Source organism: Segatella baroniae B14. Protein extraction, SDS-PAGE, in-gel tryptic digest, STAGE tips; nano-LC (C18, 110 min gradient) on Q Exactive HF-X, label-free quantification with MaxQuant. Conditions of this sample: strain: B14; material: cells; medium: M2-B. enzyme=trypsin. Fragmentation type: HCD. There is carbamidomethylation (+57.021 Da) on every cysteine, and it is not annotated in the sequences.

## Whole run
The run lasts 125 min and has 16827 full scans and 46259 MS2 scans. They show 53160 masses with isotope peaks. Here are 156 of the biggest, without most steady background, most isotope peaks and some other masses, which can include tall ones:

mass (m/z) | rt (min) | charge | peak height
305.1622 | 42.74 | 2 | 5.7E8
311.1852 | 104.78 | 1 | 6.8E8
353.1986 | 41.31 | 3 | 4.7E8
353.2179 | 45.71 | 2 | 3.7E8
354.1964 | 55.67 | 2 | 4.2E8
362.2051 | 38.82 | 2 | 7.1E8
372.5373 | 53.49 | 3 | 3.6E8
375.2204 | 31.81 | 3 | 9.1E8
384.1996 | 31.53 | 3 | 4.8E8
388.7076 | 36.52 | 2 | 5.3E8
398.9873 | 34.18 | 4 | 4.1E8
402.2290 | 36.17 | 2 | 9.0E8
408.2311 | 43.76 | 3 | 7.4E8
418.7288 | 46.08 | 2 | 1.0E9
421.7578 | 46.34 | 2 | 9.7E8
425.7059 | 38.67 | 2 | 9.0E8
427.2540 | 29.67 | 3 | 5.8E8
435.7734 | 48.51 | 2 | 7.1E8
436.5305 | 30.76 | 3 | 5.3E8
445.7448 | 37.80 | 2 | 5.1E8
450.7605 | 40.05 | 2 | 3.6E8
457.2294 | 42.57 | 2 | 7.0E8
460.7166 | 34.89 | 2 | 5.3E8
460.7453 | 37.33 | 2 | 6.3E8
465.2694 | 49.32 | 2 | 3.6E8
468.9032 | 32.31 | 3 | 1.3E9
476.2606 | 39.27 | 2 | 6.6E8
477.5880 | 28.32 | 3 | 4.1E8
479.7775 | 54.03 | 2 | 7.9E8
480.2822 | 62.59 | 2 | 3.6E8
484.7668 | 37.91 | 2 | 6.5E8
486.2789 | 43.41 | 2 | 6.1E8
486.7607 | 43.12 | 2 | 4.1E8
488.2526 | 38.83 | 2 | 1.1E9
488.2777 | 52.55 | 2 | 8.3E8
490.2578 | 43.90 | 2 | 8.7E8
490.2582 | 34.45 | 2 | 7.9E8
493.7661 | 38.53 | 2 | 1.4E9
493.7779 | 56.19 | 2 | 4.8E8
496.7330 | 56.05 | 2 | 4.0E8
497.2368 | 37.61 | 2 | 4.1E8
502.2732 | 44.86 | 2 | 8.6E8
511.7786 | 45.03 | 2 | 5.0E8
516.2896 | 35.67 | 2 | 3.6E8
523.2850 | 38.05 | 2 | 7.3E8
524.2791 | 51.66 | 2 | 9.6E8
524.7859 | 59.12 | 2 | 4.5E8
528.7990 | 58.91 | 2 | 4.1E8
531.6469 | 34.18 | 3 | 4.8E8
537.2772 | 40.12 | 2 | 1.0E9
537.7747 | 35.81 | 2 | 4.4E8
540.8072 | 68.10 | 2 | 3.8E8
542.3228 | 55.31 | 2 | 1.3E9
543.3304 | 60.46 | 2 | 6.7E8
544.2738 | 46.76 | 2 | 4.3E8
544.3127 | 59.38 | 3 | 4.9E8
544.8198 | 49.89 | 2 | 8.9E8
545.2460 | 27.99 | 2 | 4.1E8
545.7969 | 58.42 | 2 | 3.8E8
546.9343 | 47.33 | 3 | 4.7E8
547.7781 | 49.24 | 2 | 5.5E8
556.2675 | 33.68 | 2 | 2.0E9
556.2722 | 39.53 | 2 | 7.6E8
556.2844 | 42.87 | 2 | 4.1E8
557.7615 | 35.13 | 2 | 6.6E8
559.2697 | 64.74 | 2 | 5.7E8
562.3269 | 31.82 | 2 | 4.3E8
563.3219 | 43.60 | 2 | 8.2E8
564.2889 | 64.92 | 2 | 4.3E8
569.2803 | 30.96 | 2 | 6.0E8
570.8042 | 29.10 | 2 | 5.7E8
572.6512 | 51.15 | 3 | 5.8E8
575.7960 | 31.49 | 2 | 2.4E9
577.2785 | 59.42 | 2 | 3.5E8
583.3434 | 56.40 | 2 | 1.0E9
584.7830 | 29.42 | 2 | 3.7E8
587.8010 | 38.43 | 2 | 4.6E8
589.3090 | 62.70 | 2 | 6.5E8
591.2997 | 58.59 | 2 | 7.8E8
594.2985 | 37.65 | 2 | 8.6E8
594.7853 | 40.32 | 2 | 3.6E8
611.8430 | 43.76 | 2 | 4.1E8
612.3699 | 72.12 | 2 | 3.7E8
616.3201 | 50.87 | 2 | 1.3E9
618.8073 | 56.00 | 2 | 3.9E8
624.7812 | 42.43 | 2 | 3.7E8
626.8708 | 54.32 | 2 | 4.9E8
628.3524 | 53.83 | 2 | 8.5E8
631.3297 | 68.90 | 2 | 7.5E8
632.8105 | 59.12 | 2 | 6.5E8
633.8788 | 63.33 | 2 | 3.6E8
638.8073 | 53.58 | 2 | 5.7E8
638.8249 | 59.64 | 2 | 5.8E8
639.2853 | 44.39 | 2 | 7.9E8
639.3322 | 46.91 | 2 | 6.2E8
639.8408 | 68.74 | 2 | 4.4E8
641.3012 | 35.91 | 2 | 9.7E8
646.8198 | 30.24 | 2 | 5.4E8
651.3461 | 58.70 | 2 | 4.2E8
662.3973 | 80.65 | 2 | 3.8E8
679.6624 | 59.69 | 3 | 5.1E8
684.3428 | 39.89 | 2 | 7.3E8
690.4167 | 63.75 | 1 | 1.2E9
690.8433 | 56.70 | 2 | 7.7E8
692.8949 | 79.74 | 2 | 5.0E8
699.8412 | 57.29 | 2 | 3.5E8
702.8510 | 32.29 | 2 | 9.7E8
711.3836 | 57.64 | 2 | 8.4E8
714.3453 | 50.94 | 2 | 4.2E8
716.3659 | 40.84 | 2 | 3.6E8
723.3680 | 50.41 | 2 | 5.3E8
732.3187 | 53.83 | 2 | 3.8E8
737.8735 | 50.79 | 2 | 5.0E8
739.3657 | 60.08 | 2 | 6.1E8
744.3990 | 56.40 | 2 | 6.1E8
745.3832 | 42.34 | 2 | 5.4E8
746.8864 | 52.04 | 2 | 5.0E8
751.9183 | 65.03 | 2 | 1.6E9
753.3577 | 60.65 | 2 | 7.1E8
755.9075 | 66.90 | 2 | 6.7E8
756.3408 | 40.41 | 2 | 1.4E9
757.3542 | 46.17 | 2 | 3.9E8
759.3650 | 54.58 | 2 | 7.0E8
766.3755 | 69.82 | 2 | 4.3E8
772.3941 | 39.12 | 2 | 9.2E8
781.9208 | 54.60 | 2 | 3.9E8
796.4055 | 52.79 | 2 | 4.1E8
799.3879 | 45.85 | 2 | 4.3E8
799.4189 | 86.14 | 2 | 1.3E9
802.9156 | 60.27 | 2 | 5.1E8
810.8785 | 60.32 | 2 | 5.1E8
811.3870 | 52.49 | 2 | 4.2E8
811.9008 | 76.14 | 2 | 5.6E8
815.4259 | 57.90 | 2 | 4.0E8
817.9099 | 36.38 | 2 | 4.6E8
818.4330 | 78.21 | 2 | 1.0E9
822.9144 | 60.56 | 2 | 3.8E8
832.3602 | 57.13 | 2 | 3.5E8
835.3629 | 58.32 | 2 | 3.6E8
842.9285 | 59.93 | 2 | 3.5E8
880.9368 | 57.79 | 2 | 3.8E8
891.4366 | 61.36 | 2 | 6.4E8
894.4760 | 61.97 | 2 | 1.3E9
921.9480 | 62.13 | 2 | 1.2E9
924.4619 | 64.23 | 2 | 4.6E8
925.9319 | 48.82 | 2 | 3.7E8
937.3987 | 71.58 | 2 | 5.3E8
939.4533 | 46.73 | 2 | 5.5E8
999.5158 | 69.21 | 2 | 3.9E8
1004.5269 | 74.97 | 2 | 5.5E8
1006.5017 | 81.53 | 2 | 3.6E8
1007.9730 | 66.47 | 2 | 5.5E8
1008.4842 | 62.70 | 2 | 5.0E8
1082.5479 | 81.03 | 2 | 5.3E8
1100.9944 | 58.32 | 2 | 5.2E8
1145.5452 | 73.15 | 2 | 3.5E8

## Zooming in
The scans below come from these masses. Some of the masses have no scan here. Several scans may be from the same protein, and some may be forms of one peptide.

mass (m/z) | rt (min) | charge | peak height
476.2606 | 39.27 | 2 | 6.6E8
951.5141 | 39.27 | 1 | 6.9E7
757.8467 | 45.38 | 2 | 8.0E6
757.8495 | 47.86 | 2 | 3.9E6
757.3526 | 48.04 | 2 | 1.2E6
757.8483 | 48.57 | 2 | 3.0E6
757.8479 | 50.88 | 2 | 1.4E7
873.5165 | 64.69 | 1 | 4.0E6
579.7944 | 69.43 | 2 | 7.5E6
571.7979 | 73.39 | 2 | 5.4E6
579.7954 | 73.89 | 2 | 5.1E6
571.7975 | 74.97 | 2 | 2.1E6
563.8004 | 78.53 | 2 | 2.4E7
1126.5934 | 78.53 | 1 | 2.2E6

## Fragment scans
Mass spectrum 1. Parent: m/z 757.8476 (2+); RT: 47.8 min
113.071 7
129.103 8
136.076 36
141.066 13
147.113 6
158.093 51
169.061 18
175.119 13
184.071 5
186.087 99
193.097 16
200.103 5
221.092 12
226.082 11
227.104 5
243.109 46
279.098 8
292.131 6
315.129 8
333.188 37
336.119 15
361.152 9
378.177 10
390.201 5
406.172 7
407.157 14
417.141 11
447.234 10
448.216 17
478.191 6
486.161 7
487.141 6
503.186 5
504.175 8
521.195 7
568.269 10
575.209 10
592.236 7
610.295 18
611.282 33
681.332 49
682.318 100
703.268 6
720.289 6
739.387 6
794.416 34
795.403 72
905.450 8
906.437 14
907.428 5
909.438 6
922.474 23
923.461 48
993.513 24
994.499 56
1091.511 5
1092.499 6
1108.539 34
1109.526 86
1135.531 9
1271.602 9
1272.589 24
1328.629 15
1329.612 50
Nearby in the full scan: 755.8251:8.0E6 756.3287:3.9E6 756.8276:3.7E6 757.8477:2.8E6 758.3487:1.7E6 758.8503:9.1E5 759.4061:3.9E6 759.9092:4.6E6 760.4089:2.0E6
Peak assignments: 136.076 (imm Y) | 158.093 (a2) | 169.061 (b2-NH3) | 175.119 (y1) | 186.087 (b2) | 193.097 (GY-CO internal) | 200.103 (AQ internal) | 221.092 (GY internal) | 226.082 (b3-NH3) | 243.109 (b3) | 279.098 (YD internal) | 292.131 (AGY internal) | 315.129 (DAQ internal) | 333.188 (y3) | 336.119 (GYD internal) | 378.177 (a4) | 406.172 (b4) | 407.157 (AGYD internal) | 448.216 (y4) | 478.191 (YDAQ internal) | 503.186 (b5-H2O) | 504.175 (b5-NH3) | 521.195 (b5) | 575.209 (b6-NH3) | 592.236 (b6) | 611.282 (y5) | 682.318 (y6) | 703.268 (b7-NH3) | 720.289 (b7) | 795.403 (y7) | 905.450 (y8-H2O) | 906.437 (y8-NH3) | 923.461 (y8) | 994.499 (y9) | 1091.511 (y10-H2O) | 1092.499 (y10-NH3) | 1109.526 (y10) | 1272.589 (y11) | 1329.612 (y12)
Proposed peptide: NAGYDAQIAYN(+0.98)SAR
Certainty: very strong
Protein: Putative lipoprotein (PBR_1365, D8DUP2, Segatella baroniae)

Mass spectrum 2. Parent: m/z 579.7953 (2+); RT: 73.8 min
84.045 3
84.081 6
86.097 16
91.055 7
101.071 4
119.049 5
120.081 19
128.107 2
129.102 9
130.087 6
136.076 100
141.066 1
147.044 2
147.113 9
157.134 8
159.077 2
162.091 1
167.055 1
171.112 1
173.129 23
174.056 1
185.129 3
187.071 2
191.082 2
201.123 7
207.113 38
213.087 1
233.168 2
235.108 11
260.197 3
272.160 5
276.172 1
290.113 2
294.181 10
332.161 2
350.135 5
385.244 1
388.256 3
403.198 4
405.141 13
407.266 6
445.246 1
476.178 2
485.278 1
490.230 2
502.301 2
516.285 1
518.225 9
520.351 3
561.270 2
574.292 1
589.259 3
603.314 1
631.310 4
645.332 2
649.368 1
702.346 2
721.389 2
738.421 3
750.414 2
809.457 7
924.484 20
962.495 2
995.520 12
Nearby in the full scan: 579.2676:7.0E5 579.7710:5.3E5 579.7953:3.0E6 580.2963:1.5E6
Peak assignments: 84.081 (imm K-NH3) | 86.097 (imm L/I) | 120.081 (imm F) | 129.102 (y1-H2O) | 130.087 (y1-NH3) | 136.076 (imm Y) | 147.113 (y1) | 159.077 (AD-CO internal) | 187.071 (AD internal) | 207.113 (a2) | 235.108 (b2) | 276.172 (y2-H2O) | 290.113 (AW(+31.99) internal) | 294.181 (y2) | 332.161 (W(+31.99)L internal) | 350.135 (b3) | 403.198 (AW(+31.99)L internal) | 405.141 (DAW(+31.99) internal) | 407.266 (y3) | 445.246 (W(+31.99)LL internal) | 476.178 (ADAW(+31.99) internal) | 516.285 (AW(+31.99)LL internal) | 518.225 (DAW(+31.99)L internal) | 520.351 (y4) | 721.389 (y5-NH3) | 738.421 (y5) | 809.457 (y6) | 924.484 (y7) | 995.520 (y8)
Proposed peptide: YADAW(+31.99)LLFK
Certainty: strong
Protein: Putative lipoprotein (PBR_1365, D8DUP2, Segatella baroniae)

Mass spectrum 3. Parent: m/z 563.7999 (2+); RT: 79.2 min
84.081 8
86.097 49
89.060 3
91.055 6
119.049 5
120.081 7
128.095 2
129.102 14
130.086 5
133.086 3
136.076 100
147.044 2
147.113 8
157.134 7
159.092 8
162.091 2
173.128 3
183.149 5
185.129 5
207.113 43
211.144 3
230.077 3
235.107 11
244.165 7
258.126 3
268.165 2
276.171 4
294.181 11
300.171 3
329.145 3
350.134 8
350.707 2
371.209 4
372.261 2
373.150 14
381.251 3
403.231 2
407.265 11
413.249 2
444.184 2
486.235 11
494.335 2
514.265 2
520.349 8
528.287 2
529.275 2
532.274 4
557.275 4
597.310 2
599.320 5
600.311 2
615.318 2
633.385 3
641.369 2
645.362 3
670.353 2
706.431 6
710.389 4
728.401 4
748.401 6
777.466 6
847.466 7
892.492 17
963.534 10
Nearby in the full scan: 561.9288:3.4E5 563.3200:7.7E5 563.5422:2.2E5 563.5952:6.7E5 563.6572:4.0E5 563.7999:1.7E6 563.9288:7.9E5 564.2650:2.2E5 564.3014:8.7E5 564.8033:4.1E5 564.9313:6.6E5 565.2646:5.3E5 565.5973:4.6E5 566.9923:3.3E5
Against scan 2, the neutral mass is about 31.99 Da lighter. Recurring here: scan 2's b2, b3, y1, y2, y3 and y4. Shifted by that mass: that scan's y5 to 706.431, y6 to 777.466, y7 to 892.492, y8 to 963.534.
Peak assignments: 84.081 (imm K-NH3) | 86.097 (imm L/I) | 120.081 (imm F) | 129.102 (y1-H2O) | 130.086 (y1-NH3) | 136.076 (imm Y) | 147.113 (y1) | 159.092 (imm W) | 207.113 (a2) | 235.107 (b2) | 258.126 (AW internal) | 276.171 (y2-H2O) | 294.181 (y2) | 300.171 (WL internal) | 350.134 (b3) | 371.209 (AWL internal) | 373.150 (DAW internal) | 407.265 (y3) | 444.184 (ADAW internal) | 486.235 (DAWL internal) | 520.349 (y4) | 706.431 (y5) | 777.466 (y6) | 892.492 (y7) | 963.534 (y8)
Proposed peptide: YADAWLLFK
Certainty: very strong
Protein: Putative lipoprotein (PBR_1365, D8DUP2, Segatella baroniae)
Looks chimeric with: LPIGLM(+15.99)SIVDNFKPK, 3+, precursor 563.32. Ions: 211.144 (b2) | 244.165 (y2) | 372.261 (y3) | 381.251 (b4) | 494.335 (b5) | 641.369 (b6) | 728.401 (b7) | 748.401 (y6) | 847.466 (y7)

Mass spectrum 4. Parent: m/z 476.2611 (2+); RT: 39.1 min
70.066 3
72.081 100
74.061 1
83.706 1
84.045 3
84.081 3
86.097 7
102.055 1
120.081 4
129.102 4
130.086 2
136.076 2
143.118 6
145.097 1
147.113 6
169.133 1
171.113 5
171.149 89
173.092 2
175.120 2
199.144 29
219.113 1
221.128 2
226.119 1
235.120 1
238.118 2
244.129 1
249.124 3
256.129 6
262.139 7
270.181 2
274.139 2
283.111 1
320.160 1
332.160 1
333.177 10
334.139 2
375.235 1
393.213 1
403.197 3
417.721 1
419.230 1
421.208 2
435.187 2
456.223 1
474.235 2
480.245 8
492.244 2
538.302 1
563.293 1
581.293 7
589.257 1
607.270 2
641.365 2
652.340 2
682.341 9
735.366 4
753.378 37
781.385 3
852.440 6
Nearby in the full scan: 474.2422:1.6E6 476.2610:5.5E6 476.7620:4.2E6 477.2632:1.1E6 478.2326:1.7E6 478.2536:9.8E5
Peak assignments: 72.081 (imm V) | 74.061 (imm T) | 84.081 (imm K-NH3) | 120.081 (imm F) | 129.102 (y1-H2O) | 130.086 (y1-NH3) | 145.097 (AT-CO internal) | 147.113 (y1) | 171.149 (a2) | 173.092 (AT internal) | 199.144 (b2) | 219.113 (FA internal) | 221.128 (TF-CO internal) | 244.129 (y2-H2O) | 249.124 (TF internal) | 256.129 (ATT-H2O internal) | 262.139 (y2) | 270.181 (b3) | 274.139 (ATT internal) | 320.160 (TFA internal) | 333.177 (y3) | 334.139 (FAD internal) | 417.721 (y8-H2O^2) | 421.208 (ATTF internal) | 435.187 (TFAD internal) | 480.245 (y4) | 581.293 (y5) | 682.341 (y6) | 735.366 (y7-H2O) | 753.378 (y7) | 852.440 (y8)
Proposed peptide: VVATTFADK
Certainty: very strong
Protein: Putative lipoprotein (PBR_1365, D8DUP2, Segatella baroniae)
Looks chimeric with: VAENYLSR, 2+, precursor 476.25. Ions: 171.113 (b2) | 175.120 (y1) | 375.235 (y3) | 538.302 (y4) | 652.340 (y5) | 781.385 (y6)

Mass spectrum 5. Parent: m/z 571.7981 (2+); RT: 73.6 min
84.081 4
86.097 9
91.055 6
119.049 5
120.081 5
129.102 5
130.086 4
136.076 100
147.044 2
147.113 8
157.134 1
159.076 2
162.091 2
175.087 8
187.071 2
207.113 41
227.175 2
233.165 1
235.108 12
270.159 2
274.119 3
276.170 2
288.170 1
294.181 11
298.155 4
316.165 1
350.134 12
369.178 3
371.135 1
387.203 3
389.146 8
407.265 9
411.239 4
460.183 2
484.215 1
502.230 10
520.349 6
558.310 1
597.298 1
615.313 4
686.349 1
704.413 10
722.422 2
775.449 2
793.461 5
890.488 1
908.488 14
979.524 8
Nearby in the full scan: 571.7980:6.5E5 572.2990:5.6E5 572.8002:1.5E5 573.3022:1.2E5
Relative to scan 3, the neutral mass is about 16.00 Da heavier. The peaks in common include scan 3's b2, b3, y1, y2, y3 and y4. Shifted by that mass: that scan's y5 to 722.422, y6 to 793.461, y7 to 908.488, y8 to 979.524.
Peak assignments: 84.081 (imm K-NH3) | 86.097 (imm L/I) | 120.081 (imm F) | 129.102 (y1-H2O) | 130.086 (y1-NH3) | 136.076 (imm Y) | 147.113 (y1) | 159.076 (AD-CO internal) | 187.071 (AD internal) | 207.113 (a2) | 227.175 (LL internal) | 235.108 (b2) | 274.119 (AW(+15.99) internal) | 276.170 (y2-H2O) | 288.170 (W(+15.99)L-CO internal) | 294.181 (y2) | 316.165 (W(+15.99)L internal) | 350.134 (b3) | 387.203 (AW(+15.99)L internal) | 389.146 (DAW(+15.99) internal) | 407.265 (y3) | 460.183 (ADAW(+15.99) internal) | 502.230 (DAW(+15.99)L internal) | 520.349 (y4) | 722.422 (y5) | 793.461 (y6) | 908.488 (y7) | 979.524 (y8)
Proposed peptide: YADAW(+15.99)LLFK
Certainty: strong
Protein: Putative lipoprotein (PBR_1365, D8DUP2, Segatella baroniae)

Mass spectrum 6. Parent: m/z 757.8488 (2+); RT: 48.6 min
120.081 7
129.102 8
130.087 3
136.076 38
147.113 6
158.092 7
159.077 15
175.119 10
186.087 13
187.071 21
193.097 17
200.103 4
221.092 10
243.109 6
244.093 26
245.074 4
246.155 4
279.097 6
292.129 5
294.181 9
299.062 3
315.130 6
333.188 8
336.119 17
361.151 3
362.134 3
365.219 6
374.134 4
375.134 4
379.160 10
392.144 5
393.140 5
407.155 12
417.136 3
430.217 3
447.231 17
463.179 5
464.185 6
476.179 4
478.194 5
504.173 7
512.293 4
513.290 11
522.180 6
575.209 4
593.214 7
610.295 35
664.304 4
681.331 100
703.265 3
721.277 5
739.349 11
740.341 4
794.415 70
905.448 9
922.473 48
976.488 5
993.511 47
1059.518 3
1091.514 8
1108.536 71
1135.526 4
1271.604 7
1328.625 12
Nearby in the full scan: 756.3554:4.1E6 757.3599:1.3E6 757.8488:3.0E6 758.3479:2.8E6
Peak assignments: 136.076 (imm Y) | 158.092 (y1-NH3) | 159.077 (a2) | 175.119 (y1) | 187.071 (b2) | 193.097 (GY-CO internal) | 200.103 (AQ internal) | 221.092 (GY internal) | 244.093 (b3) | 246.155 (y2) | 279.097 (YD internal) | 292.129 (AGY internal) | 315.130 (DAQ internal) | 333.188 (y3) | 336.119 (GYD internal) | 379.160 (a4) | 407.155 (b4) | 447.231 (y4) | 478.194 (YDAQ internal) | 504.173 (b5-H2O) | 522.180 (b5) | 575.209 (b6-H2O) | 593.214 (b6) | 610.295 (y5) | 664.304 (y6-NH3) | 681.331 (y6) | 703.265 (b7-H2O) | 721.277 (b7) | 794.415 (y7) | 905.448 (y8-NH3) | 922.473 (y8) | 976.488 (y9-NH3) | 993.511 (y9) | 1091.514 (y10-NH3) | 1108.536 (y10) | 1271.604 (y11) | 1328.625 (y12)
Proposed peptide: N(+0.98)AGYDAQIAYNSAR
Certainty: very strong
Protein: Putative lipoprotein (PBR_1365, D8DUP2, Segatella baroniae)

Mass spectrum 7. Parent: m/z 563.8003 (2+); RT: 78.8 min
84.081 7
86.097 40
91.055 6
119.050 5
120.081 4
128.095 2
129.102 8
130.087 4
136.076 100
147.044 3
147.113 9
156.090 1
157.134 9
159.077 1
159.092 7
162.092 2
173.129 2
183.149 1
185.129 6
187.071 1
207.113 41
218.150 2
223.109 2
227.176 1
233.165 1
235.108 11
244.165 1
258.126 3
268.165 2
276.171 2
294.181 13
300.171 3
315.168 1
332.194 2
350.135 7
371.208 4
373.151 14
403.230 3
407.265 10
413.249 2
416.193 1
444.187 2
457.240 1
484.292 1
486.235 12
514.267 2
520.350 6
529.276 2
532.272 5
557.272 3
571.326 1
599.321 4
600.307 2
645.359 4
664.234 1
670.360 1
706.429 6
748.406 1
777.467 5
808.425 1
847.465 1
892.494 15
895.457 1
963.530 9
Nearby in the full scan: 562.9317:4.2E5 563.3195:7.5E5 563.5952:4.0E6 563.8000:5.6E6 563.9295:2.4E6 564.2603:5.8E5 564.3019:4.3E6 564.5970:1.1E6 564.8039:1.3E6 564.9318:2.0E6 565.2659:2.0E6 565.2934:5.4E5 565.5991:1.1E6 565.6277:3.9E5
The same precursor as scan 3 and at about the same time. Recurring here: scan 3's y1, y2, y3, y4, y5, y6, y7 and y8.
Peak assignments: 84.081 (imm K-NH3) | 86.097 (imm L/I) | 120.081 (imm F) | 129.102 (y1-H2O) | 130.087 (y1-NH3) | 136.076 (imm Y) | 147.113 (y1) | 159.077 (AD-CO internal) | 159.092 (imm W) | 187.071 (AD internal) | 207.113 (a2) | 227.176 (LL internal) | 235.108 (b2) | 258.126 (AW internal) | 276.171 (y2-H2O) | 294.181 (y2) | 300.171 (WL internal) | 350.135 (b3) | 371.208 (AWL internal) | 373.151 (DAW internal) | 407.265 (y3) | 444.187 (ADAW internal) | 484.292 (AWLL internal) | 486.235 (DAWL internal) | 520.350 (y4) | 706.429 (y5) | 777.467 (y6) | 892.494 (y7) | 963.530 (y8)
Proposed peptide: YADAWLLFK
Certainty: very strong
Protein: Putative lipoprotein (PBR_1365, D8DUP2, Segatella baroniae)

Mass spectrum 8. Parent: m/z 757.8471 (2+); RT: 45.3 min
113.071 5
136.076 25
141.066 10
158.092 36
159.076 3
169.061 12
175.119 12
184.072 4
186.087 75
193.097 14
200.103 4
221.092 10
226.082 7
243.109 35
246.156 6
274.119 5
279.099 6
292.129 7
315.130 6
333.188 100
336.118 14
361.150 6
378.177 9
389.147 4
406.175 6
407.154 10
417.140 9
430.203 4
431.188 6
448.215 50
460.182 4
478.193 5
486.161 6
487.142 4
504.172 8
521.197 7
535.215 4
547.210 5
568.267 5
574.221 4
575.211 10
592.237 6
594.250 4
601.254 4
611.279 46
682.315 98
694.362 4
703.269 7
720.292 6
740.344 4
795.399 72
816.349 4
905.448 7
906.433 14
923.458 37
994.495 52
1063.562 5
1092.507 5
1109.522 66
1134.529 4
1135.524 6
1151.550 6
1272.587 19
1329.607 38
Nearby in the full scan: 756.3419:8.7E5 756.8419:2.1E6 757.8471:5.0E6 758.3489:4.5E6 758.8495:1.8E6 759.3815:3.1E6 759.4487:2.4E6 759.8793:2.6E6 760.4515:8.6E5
Same precursor as scan 1, but 2 min earlier. The peaks in common include that scan's y5, y6, y7, y8, y9, y10, y11 and y12.
Peak assignments: 136.076 (imm Y) | 141.066 (SA-H2O internal) | 158.092 (a2) | 159.076 (SA internal) | 169.061 (b2-NH3) | 175.119 (y1) | 186.087 (b2) | 193.097 (GY-CO internal) | 200.103 (AQ internal) | 221.092 (GY internal) | 226.082 (b3-NH3) | 243.109 (b3) | 246.156 (y2) | 279.099 (YD internal) | 292.129 (AGY internal) | 315.130 (DAQ internal) | 333.188 (y3) | 336.118 (GYD internal) | 378.177 (a4) | 389.147 (b4-NH3) | 406.175 (b4) | 407.154 (AGYD internal) | 430.203 (y4-H2O) | 431.188 (y4-NH3) | 448.215 (y4) | 478.193 (YDAQ internal) | 504.172 (b5-NH3) | 521.197 (b5) | 574.221 (b6-H2O) | 575.211 (b6-NH3) | 592.237 (b6) | 594.250 (y5-NH3) | 611.279 (y5) | 682.315 (y6) | 703.269 (b7-NH3) | 720.292 (b7) | 795.399 (y7) | 816.349 (b8-NH3) | 905.448 (y8-H2O) | 906.433 (y8-NH3) | 923.458 (y8) | 994.495 (y9) | 1109.522 (y10) | 1272.587 (y11) | 1329.607 (y12)
Proposed peptide: NAGYDAQIAYN(+0.98)SAR
Certainty: very strong
Protein: Putative lipoprotein (PBR_1365, D8DUP2, Segatella baroniae)

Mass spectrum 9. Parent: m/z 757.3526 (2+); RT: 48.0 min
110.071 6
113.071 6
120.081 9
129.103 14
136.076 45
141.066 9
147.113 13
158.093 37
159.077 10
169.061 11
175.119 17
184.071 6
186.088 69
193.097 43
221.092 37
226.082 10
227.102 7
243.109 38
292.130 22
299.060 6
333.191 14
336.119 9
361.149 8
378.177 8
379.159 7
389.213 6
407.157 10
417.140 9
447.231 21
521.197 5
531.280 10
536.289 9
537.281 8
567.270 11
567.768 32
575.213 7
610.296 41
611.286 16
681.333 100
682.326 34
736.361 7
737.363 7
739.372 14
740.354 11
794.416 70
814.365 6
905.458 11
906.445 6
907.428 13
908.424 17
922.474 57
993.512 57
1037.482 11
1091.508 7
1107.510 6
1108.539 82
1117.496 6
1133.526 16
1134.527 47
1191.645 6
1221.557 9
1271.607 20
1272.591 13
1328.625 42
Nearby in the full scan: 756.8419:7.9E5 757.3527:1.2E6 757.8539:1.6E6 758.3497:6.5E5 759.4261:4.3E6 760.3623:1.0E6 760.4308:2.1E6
Against scan 8, the neutral mass is about 0.99 Da lighter. Shared peaks include scan 8's b2, b3, b5, y1 and y3. Moved by the same mass: scan 8's y4 to 447.231, y5 to 610.296, y6 to 681.333, y7 to 794.416, y8 to 922.474.
Peak assignments: 136.076 (imm Y) | 141.066 (SA-H2O internal) | 158.093 (a2) | 159.077 (SA internal) | 169.061 (b2-NH3) | 175.119 (y1) | 186.088 (b2) | 193.097 (GY-CO internal) | 221.092 (GY internal) | 226.082 (b3-NH3) | 243.109 (b3) | 292.130 (AGY internal) | 333.191 (y3) | 336.119 (GYD internal) | 407.157 (AGYD internal) | 447.231 (y4) | 521.197 (b5) | 575.213 (b6-NH3) | 610.296 (y5) | 681.333 (y6) | 794.416 (y7) | 922.474 (y8) | 993.512 (y9) | 1091.508 (y10-NH3) | 1108.539 (y10) | 1271.607 (y11) | 1328.625 (y12)
Proposed peptide: NAGYDAQIAYNSAR
Certainty: very strong
Protein: Putative lipoprotein (PBR_1365, D8DUP2, Segatella baroniae)

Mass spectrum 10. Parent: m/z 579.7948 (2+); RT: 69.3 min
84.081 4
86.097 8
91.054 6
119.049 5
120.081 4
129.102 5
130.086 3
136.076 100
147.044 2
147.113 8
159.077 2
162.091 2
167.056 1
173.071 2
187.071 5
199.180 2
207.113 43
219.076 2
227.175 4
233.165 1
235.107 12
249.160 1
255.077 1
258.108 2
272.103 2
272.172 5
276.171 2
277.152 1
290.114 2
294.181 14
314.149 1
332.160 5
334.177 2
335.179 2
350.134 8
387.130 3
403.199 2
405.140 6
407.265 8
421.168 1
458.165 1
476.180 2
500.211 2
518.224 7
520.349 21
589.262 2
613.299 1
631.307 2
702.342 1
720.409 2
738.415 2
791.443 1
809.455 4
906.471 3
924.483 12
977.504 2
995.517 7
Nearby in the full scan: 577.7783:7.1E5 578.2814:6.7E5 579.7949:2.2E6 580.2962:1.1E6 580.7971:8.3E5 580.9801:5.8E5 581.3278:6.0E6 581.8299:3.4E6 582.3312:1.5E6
The same precursor as scan 2, but 4 min earlier. Shared peaks include scan 2's y1, y2, y3, y4, y5, y6, y7 and y8.
Peak assignments: 84.081 (imm K-NH3) | 86.097 (imm L/I) | 120.081 (imm F) | 129.102 (y1-H2O) | 130.086 (y1-NH3) | 136.076 (imm Y) | 147.113 (y1) | 159.077 (AD-CO internal) | 187.071 (AD internal) | 199.180 (LL-CO internal) | 207.113 (a2) | 227.175 (LL internal) | 235.107 (b2) | 258.108 (ADA internal) | 276.171 (y2-H2O) | 277.152 (y2-NH3) | 290.114 (AW(+31.99) internal) | 294.181 (y2) | 332.160 (W(+31.99)L internal) | 350.134 (b3) | 403.199 (AW(+31.99)L internal) | 405.140 (DAW(+31.99) internal) | 407.265 (y3) | 421.168 (b4) | 476.180 (ADAW(+31.99) internal) | 518.224 (DAW(+31.99)L internal) | 520.349 (y4) | 738.415 (y5) | 809.455 (y6) | 906.471 (y7-H2O) | 924.483 (y7) | 977.504 (y8-H2O) | 995.517 (y8)
Proposed peptide: YADAW(+31.99)LLFK
Certainty: strong
Protein: Putative lipoprotein (PBR_1365, D8DUP2, Segatella baroniae)

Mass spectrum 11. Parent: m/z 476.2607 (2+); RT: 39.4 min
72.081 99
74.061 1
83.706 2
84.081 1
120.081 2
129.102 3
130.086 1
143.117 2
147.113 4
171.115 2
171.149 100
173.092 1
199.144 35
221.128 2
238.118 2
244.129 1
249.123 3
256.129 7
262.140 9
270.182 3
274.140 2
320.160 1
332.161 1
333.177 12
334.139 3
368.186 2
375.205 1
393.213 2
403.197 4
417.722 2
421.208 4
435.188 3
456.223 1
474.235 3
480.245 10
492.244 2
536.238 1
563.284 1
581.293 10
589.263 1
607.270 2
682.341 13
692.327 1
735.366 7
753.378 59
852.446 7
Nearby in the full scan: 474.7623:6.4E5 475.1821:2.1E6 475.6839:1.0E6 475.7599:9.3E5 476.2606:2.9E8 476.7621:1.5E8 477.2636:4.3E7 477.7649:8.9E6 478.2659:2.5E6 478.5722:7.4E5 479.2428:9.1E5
Same precursor as scan 4 and at about the same time. Recurring here: that scan's y1, y2, y3, y4, y5, y6, y7 and y8.
Peak assignments: 72.081 (imm V) | 74.061 (imm T) | 84.081 (imm K-NH3) | 120.081 (imm F) | 129.102 (y1-H2O) | 130.086 (y1-NH3) | 147.113 (y1) | 171.149 (a2) | 173.092 (AT internal) | 199.144 (b2) | 221.128 (TF-CO internal) | 244.129 (y2-H2O) | 249.123 (TF internal) | 256.129 (ATT-H2O internal) | 262.140 (y2) | 270.182 (b3) | 274.140 (ATT internal) | 320.160 (TFA internal) | 333.177 (y3) | 334.139 (FAD internal) | 368.186 (y7-H2O^2) | 417.722 (y8-H2O^2) | 421.208 (ATTF internal) | 435.188 (TFAD internal) | 480.245 (y4) | 563.284 (y5-H2O) | 581.293 (y5) | 682.341 (y6) | 735.366 (y7-H2O) | 753.378 (y7) | 852.446 (y8)
Proposed peptide: VVATTFADK
Certainty: very strong
Protein: Putative lipoprotein (PBR_1365, D8DUP2, Segatella baroniae)

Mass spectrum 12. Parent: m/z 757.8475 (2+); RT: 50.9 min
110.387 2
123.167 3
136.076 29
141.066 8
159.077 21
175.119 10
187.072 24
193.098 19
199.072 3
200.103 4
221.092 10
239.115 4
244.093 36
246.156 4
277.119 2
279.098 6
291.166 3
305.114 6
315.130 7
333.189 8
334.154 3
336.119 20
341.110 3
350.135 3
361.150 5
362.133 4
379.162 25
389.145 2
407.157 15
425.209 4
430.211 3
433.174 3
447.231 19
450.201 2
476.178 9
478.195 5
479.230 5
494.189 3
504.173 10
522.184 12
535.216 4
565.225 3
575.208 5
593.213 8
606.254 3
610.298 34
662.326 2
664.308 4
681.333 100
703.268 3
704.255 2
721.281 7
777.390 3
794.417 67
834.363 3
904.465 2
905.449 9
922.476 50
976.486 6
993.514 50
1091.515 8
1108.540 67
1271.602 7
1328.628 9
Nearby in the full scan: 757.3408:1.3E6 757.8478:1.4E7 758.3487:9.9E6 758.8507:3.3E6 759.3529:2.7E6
Same precursor as scan 8, but 6 min later. A modification may sit on another residue here, which would move the fragments between the two sites. The peaks in common include that scan's y1, y2 and y3.
Peak assignments: 136.076 (imm Y) | 159.077 (a2) | 175.119 (y1) | 187.072 (b2) | 193.098 (GY-CO internal) | 200.103 (AQ internal) | 221.092 (GY internal) | 244.093 (b3) | 246.156 (y2) | 279.098 (YD internal) | 315.130 (DAQ internal) | 333.189 (y3) | 336.119 (GYD internal) | 350.135 (YDA internal) | 379.162 (a4) | 389.145 (b4-H2O) | 407.157 (b4) | 447.231 (y4) | 478.195 (YDAQ internal) | 494.189 (a5) | 504.173 (b5-H2O) | 522.184 (b5) | 575.208 (b6-H2O) | 610.298 (y5) | 664.308 (y6-NH3) | 681.333 (y6) | 703.268 (b7-H2O) | 704.255 (b7-NH3) | 721.281 (b7) | 777.390 (y7-NH3) | 794.417 (y7) | 834.363 (b8) | 904.465 (y8-H2O) | 905.449 (y8-NH3) | 922.476 (y8) | 976.486 (y9-NH3) | 993.514 (y9) | 1091.515 (y10-NH3) | 1108.540 (y10) | 1271.602 (y11) | 1328.628 (y12)
Proposed peptide: N(+0.98)AGYDAQIAYNSAR
Certainty: very strong
Protein: Putative lipoprotein (PBR_1365, D8DUP2, Segatella baroniae)

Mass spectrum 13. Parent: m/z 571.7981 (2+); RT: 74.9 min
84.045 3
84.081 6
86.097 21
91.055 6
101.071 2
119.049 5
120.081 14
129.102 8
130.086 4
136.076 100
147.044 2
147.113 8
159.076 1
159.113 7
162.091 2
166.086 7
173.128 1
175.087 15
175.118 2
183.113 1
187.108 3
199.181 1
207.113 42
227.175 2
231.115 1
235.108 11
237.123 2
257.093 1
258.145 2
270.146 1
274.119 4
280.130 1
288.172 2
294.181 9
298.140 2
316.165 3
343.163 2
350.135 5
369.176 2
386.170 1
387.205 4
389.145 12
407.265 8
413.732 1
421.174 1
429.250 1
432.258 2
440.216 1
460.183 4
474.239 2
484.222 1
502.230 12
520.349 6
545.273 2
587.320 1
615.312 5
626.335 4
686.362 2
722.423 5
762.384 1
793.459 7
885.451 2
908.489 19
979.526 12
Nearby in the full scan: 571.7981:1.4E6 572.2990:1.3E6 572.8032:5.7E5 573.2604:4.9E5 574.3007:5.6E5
The same precursor as scan 5. Recurring here: that scan's y1, y2, y3, y4, y5, y6, y7 and y8.
Peak assignments: 84.081 (imm K-NH3) | 86.097 (imm L/I) | 120.081 (imm F) | 129.102 (y1-H2O) | 130.086 (y1-NH3) | 136.076 (imm Y) | 147.113 (y1) | 199.181 (LL-CO internal) | 207.113 (a2) | 227.175 (LL internal) | 235.108 (b2) | 274.119 (AW(+15.99) internal) | 288.172 (W(+15.99)L-CO internal) | 294.181 (y2) | 316.165 (W(+15.99)L internal) | 350.135 (b3) | 387.205 (AW(+15.99)L internal) | 389.145 (DAW(+15.99) internal) | 407.265 (y3) | 421.174 (b4) | 429.250 (W(+15.99)LL internal) | 460.183 (ADAW(+15.99) internal) | 502.230 (DAW(+15.99)L internal) | 520.349 (y4) | 722.423 (y5) | 793.459 (y6) | 908.489 (y7) | 979.526 (y8)
Proposed peptide: YADAW(+15.99)LLFK
Certainty: strong
Protein: Putative lipoprotein (PBR_1365, D8DUP2, Segatella baroniae)

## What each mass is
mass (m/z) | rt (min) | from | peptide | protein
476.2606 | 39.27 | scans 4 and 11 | VVATTFADK | Putative lipoprotein (D8DUP2)
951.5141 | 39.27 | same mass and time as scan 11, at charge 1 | VVATTFADK | Putative lipoprotein (D8DUP2)
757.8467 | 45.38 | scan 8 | NAGYDAQIAYN(+0.98)SAR | Putative lipoprotein (D8DUP2)
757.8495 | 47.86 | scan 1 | NAGYDAQIAYN(+0.98)SAR | Putative lipoprotein (D8DUP2)
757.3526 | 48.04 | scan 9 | NAGYDAQIAYNSAR | Putative lipoprotein (D8DUP2)
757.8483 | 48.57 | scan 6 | N(+0.98)AGYDAQIAYNSAR | Putative lipoprotein (D8DUP2)
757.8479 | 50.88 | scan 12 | N(+0.98)AGYDAQIAYNSAR | Putative lipoprotein (D8DUP2)
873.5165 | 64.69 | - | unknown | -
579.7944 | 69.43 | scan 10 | YADAW(+31.99)LLFK | Putative lipoprotein (D8DUP2)
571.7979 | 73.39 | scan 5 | YADAW(+15.99)LLFK | Putative lipoprotein (D8DUP2)
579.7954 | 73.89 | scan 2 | YADAW(+31.99)LLFK | Putative lipoprotein (D8DUP2)
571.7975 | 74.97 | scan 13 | YADAW(+15.99)LLFK | Putative lipoprotein (D8DUP2)
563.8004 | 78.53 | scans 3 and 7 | YADAWLLFK | Putative lipoprotein (D8DUP2)
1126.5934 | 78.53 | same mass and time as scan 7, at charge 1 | YADAWLLFK | Putative lipoprotein (D8DUP2)

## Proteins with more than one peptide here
- Scans 1, 2, 3, 4, 5, 6, 7, 8, 9, 10, 11, 12 and 13: 3 peptides of Putative lipoprotein (PBR_1365, D8DUP2, Segatella baroniae). These scans cover residues 113-126, 131-139 and 153-161 of its 162 residues.